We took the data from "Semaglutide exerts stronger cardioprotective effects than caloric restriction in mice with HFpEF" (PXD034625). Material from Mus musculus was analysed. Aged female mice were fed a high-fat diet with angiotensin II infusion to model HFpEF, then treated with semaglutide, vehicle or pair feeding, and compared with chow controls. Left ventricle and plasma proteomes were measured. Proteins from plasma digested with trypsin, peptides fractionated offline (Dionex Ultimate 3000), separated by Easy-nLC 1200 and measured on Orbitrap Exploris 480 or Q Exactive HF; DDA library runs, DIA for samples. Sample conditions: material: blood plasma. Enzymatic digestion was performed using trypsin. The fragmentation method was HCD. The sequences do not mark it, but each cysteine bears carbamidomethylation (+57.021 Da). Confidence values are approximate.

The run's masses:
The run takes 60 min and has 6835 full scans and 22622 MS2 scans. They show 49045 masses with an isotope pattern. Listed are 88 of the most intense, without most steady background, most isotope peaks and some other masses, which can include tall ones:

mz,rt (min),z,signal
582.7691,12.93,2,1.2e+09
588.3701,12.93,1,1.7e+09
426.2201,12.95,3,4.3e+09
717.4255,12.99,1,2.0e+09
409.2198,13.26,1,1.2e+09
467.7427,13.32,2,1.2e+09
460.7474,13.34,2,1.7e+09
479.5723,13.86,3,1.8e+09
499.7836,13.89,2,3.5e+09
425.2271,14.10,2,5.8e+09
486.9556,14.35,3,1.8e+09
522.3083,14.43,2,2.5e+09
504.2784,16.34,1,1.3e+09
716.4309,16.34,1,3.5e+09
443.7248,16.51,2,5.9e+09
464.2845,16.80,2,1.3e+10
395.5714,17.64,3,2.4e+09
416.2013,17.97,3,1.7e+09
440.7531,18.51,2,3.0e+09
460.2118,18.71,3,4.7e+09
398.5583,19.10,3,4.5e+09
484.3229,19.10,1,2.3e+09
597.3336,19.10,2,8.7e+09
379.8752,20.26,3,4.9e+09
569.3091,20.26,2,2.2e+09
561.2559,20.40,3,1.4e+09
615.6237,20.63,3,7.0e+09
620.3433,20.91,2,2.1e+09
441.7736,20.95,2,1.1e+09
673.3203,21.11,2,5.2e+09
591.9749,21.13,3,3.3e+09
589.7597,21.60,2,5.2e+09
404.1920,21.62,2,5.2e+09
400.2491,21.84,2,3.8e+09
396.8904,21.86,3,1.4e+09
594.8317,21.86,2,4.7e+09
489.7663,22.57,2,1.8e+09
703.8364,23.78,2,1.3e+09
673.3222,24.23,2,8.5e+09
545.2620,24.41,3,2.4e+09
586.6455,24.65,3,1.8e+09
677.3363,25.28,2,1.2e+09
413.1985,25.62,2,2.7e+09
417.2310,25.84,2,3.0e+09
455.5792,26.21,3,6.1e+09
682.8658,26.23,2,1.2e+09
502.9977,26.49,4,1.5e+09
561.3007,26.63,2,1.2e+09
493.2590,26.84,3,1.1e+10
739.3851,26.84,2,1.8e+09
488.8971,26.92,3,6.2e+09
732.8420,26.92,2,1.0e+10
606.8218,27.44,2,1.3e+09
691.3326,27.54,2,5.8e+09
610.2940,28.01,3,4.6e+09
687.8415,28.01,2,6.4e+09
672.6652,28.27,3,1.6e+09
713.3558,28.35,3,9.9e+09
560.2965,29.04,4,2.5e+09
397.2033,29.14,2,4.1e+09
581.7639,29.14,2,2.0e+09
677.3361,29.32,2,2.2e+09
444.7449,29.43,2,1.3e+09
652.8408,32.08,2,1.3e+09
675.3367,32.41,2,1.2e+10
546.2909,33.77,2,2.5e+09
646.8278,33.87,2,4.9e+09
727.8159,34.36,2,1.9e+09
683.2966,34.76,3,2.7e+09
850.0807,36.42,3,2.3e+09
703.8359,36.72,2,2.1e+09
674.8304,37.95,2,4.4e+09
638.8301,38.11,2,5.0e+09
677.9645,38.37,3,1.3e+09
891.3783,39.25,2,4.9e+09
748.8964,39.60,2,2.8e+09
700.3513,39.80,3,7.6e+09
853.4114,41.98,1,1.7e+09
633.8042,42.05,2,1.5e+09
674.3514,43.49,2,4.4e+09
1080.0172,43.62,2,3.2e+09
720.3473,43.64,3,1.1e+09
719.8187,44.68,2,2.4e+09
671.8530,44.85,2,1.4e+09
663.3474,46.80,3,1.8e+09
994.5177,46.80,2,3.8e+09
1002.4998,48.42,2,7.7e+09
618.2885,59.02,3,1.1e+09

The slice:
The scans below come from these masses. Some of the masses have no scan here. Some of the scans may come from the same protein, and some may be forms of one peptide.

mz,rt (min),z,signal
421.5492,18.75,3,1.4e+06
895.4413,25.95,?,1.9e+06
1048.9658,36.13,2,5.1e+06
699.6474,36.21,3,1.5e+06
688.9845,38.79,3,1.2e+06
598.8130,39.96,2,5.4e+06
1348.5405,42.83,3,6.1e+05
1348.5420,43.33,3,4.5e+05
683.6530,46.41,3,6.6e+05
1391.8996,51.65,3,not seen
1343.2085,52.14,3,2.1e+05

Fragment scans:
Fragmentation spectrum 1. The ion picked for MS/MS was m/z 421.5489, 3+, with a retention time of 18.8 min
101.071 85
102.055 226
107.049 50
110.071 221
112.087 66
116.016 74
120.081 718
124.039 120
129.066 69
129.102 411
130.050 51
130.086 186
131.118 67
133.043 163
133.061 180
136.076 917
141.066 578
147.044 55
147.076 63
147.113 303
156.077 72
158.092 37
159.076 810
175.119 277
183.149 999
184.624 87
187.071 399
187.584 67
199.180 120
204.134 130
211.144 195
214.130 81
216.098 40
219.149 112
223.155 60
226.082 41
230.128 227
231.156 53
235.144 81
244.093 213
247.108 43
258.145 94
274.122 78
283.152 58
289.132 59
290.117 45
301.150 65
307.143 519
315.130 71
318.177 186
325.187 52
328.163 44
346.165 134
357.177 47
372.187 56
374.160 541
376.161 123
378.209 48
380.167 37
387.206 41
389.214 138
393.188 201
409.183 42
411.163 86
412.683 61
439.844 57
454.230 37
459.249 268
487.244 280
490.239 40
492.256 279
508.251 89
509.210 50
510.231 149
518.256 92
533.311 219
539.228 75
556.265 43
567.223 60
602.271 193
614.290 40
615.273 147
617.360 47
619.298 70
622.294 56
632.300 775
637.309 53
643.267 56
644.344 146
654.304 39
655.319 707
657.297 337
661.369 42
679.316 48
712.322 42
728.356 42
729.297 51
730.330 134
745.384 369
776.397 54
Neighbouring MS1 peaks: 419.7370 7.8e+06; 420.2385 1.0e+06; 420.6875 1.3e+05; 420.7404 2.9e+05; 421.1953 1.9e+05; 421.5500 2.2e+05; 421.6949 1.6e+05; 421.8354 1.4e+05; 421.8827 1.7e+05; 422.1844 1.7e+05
Top candidate: RGCIN(+0.98)QLLCK
Certainty: 99%
Marked peaks: 374.160: b3; 307.143: y2; 129.102: y1-H2O; 147.113: y1; 487.244: b4; 459.249: a4; 533.311: y4; 602.271: b5; 130.086: y1-NH3; 133.043: Imm-C(cam); 644.344: y5-NH3; 346.165: a3; 730.330: b6; 101.071: Imm-Q; 214.130: b2; 187.584: b3²⁺; 112.087: Imm-R-NH3; 289.132: y2-H2O; 776.397: y6; 290.117: y2-NH3; 712.322: b6-H2O; 661.369: y5

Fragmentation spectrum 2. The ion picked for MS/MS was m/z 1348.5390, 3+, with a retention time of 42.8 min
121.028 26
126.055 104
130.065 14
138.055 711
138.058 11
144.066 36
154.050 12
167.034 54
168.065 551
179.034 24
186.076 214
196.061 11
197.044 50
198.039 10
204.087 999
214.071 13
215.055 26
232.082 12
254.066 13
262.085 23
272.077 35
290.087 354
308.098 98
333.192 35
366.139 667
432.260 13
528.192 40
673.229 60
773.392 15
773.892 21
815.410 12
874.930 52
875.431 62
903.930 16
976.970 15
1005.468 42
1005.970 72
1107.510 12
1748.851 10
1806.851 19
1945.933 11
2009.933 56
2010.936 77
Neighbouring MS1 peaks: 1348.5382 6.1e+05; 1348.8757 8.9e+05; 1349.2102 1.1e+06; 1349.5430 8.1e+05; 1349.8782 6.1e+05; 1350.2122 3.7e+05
Top candidate: TCPAGIM(+15.99)GEN(+2236.76)NTLVWK
Certainty: 90%
Marked peaks: 204.087: HexNAc; 138.055: HexNAc fragment; 366.139: HexHexNAc; 168.065: HexNAc-2H2O; 290.087: NeuGc-H2O; 186.076: HexNAc-H2O; 308.098: NeuGc; 2010.936: Y1 M+1; 1005.970: Y1²⁺ M+1; 2009.933: Y1; 1005.468: Y1²⁺; 528.192: Hex2HexNAc; 144.066: HexNAc fragment; 333.192: y2; 262.085: b2; 773.892: y14²⁺ M+1; 1806.851: Y0; 903.930: Y0²⁺; 773.392: y14²⁺; 432.260: y3

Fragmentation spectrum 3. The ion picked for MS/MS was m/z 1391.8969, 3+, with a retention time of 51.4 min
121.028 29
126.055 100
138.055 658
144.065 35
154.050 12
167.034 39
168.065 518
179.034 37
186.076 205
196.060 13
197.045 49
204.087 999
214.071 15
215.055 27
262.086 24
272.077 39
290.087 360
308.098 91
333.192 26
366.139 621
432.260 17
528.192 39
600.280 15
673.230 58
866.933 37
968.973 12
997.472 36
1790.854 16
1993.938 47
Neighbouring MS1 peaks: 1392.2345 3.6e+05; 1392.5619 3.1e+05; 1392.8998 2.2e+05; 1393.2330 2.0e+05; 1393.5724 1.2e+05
Top candidate: TCPAGIMGENNTLVWK with an N-glycan of about 2383 Da, composition not settled
Certainty: 90%
Marked peaks: 204.087: HexNAc; 138.055: HexNAc fragment; 366.139: HexHexNAc; 168.065: HexNAc-2H2O; 290.087: NeuGc-H2O; 186.076: HexNAc-H2O; 308.098: NeuGc; 1993.938: Y1; 528.192: Hex2HexNAc; 997.472: Y1²⁺; 144.065: HexNAc fragment; 333.192: y2; 262.086: b2; 432.260: y3; 1790.854: Y0; 600.280: b6

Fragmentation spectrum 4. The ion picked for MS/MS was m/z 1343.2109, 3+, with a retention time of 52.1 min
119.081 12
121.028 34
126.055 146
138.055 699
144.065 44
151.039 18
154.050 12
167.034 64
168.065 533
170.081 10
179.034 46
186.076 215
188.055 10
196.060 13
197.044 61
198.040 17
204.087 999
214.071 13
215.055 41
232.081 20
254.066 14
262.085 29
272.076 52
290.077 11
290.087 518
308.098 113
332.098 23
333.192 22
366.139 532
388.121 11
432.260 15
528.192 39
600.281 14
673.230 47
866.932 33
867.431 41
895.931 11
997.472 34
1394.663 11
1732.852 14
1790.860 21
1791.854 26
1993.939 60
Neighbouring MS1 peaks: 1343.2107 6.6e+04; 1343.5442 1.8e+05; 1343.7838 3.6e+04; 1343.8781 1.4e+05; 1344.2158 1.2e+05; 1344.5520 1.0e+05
Top candidate: TCPAGIMGEN(+2236.76)NTLVWK
Certainty: 90%
Marked peaks: 204.087: HexNAc; 138.055: HexNAc fragment; 168.065: HexNAc-2H2O; 366.139: HexHexNAc; 290.087: NeuGc-H2O; 186.076: HexNAc-H2O; 308.098: NeuGc; 1993.939: Y1; 144.065: HexNAc fragment; 528.192: Hex2HexNAc; 997.472: Y1²⁺; 262.085: b2; 1791.854: Y0 M+1; 333.192: y2; 1790.860: Y0; 432.260: y3; 600.281: b6; 895.931: Y0²⁺

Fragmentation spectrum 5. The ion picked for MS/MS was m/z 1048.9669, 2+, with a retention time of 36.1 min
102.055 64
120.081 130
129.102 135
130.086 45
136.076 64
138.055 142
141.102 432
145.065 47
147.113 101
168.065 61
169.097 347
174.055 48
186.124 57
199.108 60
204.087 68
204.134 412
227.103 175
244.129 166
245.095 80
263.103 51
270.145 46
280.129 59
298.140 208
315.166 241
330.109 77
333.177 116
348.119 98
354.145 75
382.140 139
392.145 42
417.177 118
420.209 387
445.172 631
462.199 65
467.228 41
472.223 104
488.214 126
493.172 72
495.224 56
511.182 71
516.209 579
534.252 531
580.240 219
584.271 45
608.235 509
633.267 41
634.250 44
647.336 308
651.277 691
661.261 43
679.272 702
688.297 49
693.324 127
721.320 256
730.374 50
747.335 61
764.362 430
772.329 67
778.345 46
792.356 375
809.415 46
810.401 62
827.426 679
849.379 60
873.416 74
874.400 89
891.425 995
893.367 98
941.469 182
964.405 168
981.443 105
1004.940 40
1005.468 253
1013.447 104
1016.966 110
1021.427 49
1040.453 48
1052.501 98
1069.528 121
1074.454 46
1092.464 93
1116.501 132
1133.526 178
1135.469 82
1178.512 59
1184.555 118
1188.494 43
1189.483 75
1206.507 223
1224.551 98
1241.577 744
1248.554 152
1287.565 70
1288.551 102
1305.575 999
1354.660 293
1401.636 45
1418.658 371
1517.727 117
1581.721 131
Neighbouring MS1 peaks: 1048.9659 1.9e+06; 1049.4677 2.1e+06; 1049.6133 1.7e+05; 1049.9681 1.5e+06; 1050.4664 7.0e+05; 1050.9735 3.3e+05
Top candidate: APEW(+31.99)YIGDQNPM(+15.99)LNSEGK
Certainty: 75%
Other candidates: APEW(+31.99)YIGDQNP(+15.99)MLNSEGK - 15%
Marked peaks, assuming the first: 1305.575: y12; 891.425: y8; 1241.577: y12-CH4SO; 679.272: b5; 651.277: a5; 827.426: y8-CH4SO; 445.172: internal PEW(+31.99); 516.209: b4; 534.252: y5; 608.235: internal PEW(+31.99)Y; 141.102: a2; 764.362: a6; 204.134: y2; 420.209: y4; 792.356: b6; 1418.658: y13; 169.097: b2; 647.336: y6; 1354.660: y13-CH4SO; 721.320: internal PEW(+31.99)YI; 1005.468: y9; 315.166: y3-H2O; 1206.507: b10; 298.140: b3; 941.469: y9-CH4SO; 1133.526: y10; 227.103: internal PE; 964.405: b8; 1248.554: y11; 382.140: internal W(+31.99)Y; 129.102: y1-H2O; 1116.501: y10-NH3; 1581.721: y14; 488.214: a4; 1069.528: y10-CH4SO; 1184.555: y11-CH4SO; 1517.727: y14-CH4SO; 333.177: y3; 1016.966: precursor-CH4SO²⁺; 981.443: y17-CH4SO²⁺; 472.223: internal NPM(+15.99)L; 1013.447: y17²⁺; 1288.551: y12-NH3; 147.113: y1; 348.119: internal EW(+31.99); 1092.464: b9; 874.400: y8-NH3; 245.095: internal PM(+15.99); 330.109: internal EW(+31.99)-H2O; 1189.483: b10-NH3; 354.145: internal W(+31.99)Y-CO; 873.416: y8-H2O; 493.172: internal EW(+31.99)Y-H2O; 511.182: internal EW(+31.99)Y; 1287.565: y12-H2O; 462.199: internal M(+15.99)LNS; 102.055: Imm-E; 136.076: Imm-Y; 199.108: internal PE-CO; 849.379: b7; 1178.512: a10; 280.129: b3-H2O; 186.124: y2-H2O; 495.224: internal W(+31.99)YI; 730.374: y7-CH4SO; 688.297: internal PM(+15.99)LNSE; 1040.453: precursor-NH3²⁺; 270.145: a3; 778.345: internal PEW(+31.99)YIG; 1074.454: b9-H2O; 130.086: y1-NH3; 1401.636: y13-NH3; 661.261: b5-H2O; 1188.494: b10-H2O; 1004.940: y17-NH3²⁺

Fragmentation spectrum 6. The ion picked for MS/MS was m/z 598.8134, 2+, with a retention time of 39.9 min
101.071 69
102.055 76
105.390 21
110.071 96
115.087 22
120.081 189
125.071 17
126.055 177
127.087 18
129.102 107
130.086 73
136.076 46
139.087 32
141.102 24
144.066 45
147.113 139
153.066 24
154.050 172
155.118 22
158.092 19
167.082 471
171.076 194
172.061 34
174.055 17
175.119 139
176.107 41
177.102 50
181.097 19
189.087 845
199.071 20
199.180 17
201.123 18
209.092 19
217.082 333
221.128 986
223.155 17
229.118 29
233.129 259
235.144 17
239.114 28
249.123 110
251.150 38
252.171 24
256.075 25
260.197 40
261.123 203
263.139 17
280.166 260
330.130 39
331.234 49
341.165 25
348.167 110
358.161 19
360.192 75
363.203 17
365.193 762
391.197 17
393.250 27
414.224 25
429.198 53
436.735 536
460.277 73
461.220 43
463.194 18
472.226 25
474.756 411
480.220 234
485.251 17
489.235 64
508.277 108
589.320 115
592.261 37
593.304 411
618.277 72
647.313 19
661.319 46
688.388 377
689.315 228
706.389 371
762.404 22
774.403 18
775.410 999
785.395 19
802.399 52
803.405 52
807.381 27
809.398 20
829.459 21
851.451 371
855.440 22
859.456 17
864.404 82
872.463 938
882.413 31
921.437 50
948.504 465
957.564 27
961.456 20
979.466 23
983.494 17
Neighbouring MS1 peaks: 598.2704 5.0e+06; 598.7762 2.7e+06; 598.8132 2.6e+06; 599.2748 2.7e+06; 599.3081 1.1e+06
Top candidate: TFPYVEEAIK
Certainty: 99%
Marked peaks: 221.128: a2; 948.504: y8; 474.756: y8²⁺; 688.388: y6; 851.451: y7; 689.315: internal PYVEEA; 120.081: Imm-F; 147.113: y1; 589.320: y5; 249.123: b2; 129.102: y1-H2O; 102.055: Imm-E; 360.192: internal PYV; 130.086: y1-NH3; 460.277: y4; 618.277: internal PYVEE; 489.235: internal PYVE; 429.198: internal VEEA; 331.234: y3; 136.076: Imm-Y; 260.197: y2; 330.130: internal EEA; 358.161: internal VEE

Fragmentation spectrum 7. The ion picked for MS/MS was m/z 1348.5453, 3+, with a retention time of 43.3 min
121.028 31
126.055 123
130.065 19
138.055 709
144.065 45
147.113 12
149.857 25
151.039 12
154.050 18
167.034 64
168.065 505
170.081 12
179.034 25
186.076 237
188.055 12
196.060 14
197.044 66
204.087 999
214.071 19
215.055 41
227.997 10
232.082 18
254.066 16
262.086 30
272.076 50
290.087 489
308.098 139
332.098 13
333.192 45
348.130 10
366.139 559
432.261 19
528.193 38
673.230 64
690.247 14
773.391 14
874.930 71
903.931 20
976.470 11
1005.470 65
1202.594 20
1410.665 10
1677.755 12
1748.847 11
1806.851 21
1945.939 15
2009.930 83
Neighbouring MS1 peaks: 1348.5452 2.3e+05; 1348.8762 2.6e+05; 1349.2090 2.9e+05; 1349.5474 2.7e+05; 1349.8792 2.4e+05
Top candidate: TCPAGIM(+15.99)GEN(+2236.76)NTLVWK
Certainty: 90%
Marked peaks: 204.087: HexNAc; 138.055: HexNAc fragment; 366.139: HexHexNAc; 168.065: HexNAc-2H2O; 290.087: NeuGc-H2O; 186.076: HexNAc-H2O; 308.098: NeuGc; 2009.930: Y1; 1005.470: Y1²⁺; 333.192: y2; 144.065: HexNAc fragment; 528.193: Hex2HexNAc; 262.086: b2; 1806.851: Y0; 903.931: Y0²⁺; 432.261: y3; 773.391: y14²⁺; 147.113: y1; 1410.665: b14-CH4SO

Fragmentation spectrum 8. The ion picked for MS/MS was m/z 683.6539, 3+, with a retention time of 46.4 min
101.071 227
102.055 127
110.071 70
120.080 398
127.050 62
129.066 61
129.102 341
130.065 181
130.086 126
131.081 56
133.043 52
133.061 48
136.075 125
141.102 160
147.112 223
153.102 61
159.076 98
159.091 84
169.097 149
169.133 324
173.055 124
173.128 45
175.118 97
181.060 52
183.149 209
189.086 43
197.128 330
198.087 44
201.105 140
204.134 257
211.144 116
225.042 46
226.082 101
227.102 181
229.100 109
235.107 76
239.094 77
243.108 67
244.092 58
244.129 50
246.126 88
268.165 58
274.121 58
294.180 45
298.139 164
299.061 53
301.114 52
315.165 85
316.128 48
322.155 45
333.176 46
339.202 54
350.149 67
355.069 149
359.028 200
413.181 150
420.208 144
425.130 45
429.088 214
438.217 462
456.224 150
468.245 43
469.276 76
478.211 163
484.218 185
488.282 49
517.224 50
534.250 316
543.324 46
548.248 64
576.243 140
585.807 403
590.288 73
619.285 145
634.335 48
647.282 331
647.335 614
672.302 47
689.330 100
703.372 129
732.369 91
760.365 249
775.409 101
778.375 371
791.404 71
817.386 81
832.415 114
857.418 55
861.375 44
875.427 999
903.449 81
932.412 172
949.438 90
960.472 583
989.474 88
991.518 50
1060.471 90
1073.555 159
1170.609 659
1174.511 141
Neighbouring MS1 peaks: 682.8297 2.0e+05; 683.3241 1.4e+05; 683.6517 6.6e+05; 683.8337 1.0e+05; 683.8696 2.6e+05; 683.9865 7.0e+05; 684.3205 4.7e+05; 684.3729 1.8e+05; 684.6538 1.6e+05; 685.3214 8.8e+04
Top candidate: APEWYIGDQNPMLNSEGK
Certainty: 99%
Marked peaks: 875.427: y8; 647.335: y6; 438.217: y8²⁺; 778.375: y7; 129.102: y1-H2O; 647.282: b5; 534.250: y5; 204.134: y2; 760.365: b6; 101.071: Imm-Q; 147.112: y1; 484.218: b4; 932.412: b8; 298.139: b3; 141.102: a2; 456.224: a4; 413.181: internal PEW; 169.097: b2; 619.285: a5; 420.208: y4; 1174.511: b10; 576.243: internal PEWY; 102.055: Imm-E; 130.086: y1-NH3; 136.075: Imm-Y; 689.330: internal PEWYI; 732.369: a6; 1060.471: b9; 989.474: y9; 315.165: y3-H2O; 159.091: Imm-W; 817.386: b7; 857.418: y8-H2O; 301.114: internal GDQ; 517.224: y5-NH3; 672.302: internal PMLNSE; 333.176: y3

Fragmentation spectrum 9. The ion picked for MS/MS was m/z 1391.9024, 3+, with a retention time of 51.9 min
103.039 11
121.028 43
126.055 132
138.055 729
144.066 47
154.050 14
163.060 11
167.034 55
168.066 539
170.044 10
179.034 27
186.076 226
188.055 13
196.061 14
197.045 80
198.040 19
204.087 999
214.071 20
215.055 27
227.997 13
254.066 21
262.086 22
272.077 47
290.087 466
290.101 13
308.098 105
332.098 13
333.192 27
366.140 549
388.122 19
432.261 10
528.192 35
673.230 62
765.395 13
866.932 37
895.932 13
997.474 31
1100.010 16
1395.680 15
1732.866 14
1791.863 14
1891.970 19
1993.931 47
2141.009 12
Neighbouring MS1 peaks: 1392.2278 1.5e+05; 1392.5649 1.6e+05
Top candidate: TCPAGIMGENNTLVWK with an N-glycan of about 2383 Da, composition not settled
Certainty: 90%
Marked peaks: 204.087: HexNAc; 138.055: HexNAc fragment; 366.140: HexHexNAc; 168.066: HexNAc-2H2O; 290.087: NeuGc-H2O; 186.076: HexNAc-H2O; 308.098: NeuGc; 144.066: HexNAc fragment; 1993.931: Y1; 528.192: Hex2HexNAc; 997.474: Y1²⁺; 333.192: y2; 262.086: b2; 765.395: y14²⁺; 895.932: Y0²⁺; 432.261: y3

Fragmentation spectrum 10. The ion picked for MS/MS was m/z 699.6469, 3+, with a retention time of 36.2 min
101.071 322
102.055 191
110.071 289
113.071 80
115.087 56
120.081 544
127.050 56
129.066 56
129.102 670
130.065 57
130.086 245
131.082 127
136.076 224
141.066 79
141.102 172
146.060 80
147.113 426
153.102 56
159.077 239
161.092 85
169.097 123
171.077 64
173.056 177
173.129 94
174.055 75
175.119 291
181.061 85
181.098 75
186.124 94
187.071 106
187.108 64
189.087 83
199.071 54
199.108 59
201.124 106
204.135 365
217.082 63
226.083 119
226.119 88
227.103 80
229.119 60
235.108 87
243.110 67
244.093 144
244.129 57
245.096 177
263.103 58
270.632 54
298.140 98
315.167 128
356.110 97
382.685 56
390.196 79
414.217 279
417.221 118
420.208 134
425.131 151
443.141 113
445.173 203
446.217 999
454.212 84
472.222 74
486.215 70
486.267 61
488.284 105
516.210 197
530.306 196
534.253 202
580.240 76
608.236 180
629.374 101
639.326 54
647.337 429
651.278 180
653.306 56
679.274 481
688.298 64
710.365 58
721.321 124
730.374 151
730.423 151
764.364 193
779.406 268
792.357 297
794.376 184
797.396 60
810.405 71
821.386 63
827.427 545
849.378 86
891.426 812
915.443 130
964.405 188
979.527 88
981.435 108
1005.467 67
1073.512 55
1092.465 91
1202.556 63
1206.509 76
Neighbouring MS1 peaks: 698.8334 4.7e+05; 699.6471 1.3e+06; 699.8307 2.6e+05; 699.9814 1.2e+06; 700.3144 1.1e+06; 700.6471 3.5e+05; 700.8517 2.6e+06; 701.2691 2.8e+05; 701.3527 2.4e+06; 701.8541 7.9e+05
Compared with scan 8, this peptide measures about 47.98 Da heavier. Recurring here: scan 8's b2, b3, y1, y2, y4, y5 and y6.
Top candidate: APEW(+31.99)YIGDQNPM(+15.99)LNSEGK
Certainty: 90%
Marked peaks: 446.217: y8²⁺; 891.426: y8; 129.102: y1-H2O; 827.427: y8-CH4SO; 679.274: b5; 647.337: y6; 147.113: y1; 204.135: y2; 101.071: Imm-Q; 792.357: b6; 414.217: y8-CH4SO²⁺; 130.086: y1-NH3; 136.076: Imm-Y; 445.173: internal PEW(+31.99); 534.253: y5; 516.210: b4; 764.364: a6; 102.055: Imm-E; 964.405: b8; 794.376: y7; 608.236: internal PEW(+31.99)Y; 651.278: a5; 141.102: a2; 730.374: y7-CH4SO; 420.208: y4; 315.167: y3-H2O; 721.321: internal PEW(+31.99)YI; 169.097: b2; 298.140: b3; 186.124: y2-H2O; 1092.465: b9; 849.378: b7; 1206.509: b10; 472.222: internal NPM(+15.99)L; 1005.467: y9; 187.108: y2-NH3; 688.298: internal PM(+15.99)LNSE; 821.386: a7

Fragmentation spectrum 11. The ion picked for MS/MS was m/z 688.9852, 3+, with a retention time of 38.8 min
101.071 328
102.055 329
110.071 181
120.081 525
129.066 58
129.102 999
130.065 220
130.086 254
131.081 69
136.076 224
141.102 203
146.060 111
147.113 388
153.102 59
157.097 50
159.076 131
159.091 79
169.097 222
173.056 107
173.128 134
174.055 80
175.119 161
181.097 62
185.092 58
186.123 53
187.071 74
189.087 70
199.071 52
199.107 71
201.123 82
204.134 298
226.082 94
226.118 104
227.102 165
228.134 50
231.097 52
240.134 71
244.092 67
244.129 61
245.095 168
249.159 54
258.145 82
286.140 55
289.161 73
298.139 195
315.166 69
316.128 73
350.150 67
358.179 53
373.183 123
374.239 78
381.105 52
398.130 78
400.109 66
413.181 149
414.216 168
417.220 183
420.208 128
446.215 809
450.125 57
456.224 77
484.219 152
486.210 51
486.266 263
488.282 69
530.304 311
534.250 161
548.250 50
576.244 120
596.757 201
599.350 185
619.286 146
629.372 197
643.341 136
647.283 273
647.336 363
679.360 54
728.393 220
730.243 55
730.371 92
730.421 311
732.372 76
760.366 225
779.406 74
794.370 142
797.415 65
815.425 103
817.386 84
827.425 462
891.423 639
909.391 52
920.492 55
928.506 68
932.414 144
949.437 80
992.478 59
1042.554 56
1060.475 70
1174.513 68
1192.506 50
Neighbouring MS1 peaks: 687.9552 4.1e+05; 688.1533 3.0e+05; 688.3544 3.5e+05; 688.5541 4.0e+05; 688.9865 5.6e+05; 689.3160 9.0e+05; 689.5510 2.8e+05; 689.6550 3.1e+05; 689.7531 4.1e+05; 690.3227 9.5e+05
Against scan 8, the neutral mass is about 15.99 Da heavier. Recurring here: scan 8's b8, b9, b10, y1, y2, y4, y5 and y6. Moved by the same mass, divided by the ion's charge: that scan's y7 to 794.370, y8 to 891.423, y8²⁺ to 446.215.
Top candidate: APEWYIGDQNPM(+15.99)LNSEGK
Certainty: 99%
Marked peaks: 129.102: y1-H2O; 446.215: y8²⁺; 891.423: y8; 827.425: y8-CH4SO; 147.113: y1; 647.336: y6; 102.055: Imm-E; 101.071: Imm-Q; 204.134: y2; 647.283: b5; 130.086: y1-NH3; 760.366: b6; 136.076: Imm-Y; 169.097: b2; 141.102: a2; 298.139: b3; 414.216: y8-CH4SO²⁺; 534.250: y5; 484.219: b4; 413.181: internal PEW; 619.286: a5; 932.414: b8; 794.370: y7; 420.208: y4; 576.244: internal PEWY; 730.371: y7-CH4SO; 817.386: b7; 159.091: Imm-W; 456.224: a4; 732.372: a6; 1060.475: b9; 315.166: y3-H2O; 1174.513: b10; 286.140: internal IGD; 358.179: internal PM(+15.99)L; 186.123: y2-H2O

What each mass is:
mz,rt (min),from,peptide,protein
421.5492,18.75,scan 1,RGCIN(+0.98)QLLCK,Selenop
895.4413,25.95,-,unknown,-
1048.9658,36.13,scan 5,APEW(+31.99)YIGDQNPM(+15.99)LNSEGK (site uncertain),Selenop
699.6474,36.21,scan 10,APEW(+31.99)YIGDQNPM(+15.99)LNSEGK,Selenop
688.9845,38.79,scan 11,APEWYIGDQNPM(+15.99)LNSEGK,Selenop
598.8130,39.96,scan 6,TFPYVEEAIK,Selenop
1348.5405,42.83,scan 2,TCPAGIM(+15.99)GEN(+2236.76)NTLVWK,Egfr
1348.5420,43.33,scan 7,TCPAGIM(+15.99)GEN(+2236.76)NTLVWK,Egfr
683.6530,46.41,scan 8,APEWYIGDQNPMLNSEGK,Selenop
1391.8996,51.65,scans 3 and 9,TCPAGIMGENNTLVWK carrying about 2383 Da of N-glycan of unsettled composition,Egfr
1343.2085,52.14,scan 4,TCPAGIMGEN(+2236.76)NTLVWK,Egfr

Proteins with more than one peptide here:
- Scans 1, 5, 6, 8, 10 and 11: 3 peptides of Selenoprotein P (Selenop, P70274). These scans cover residues 31-48, 155-164 and 279-288 of its 380 residues.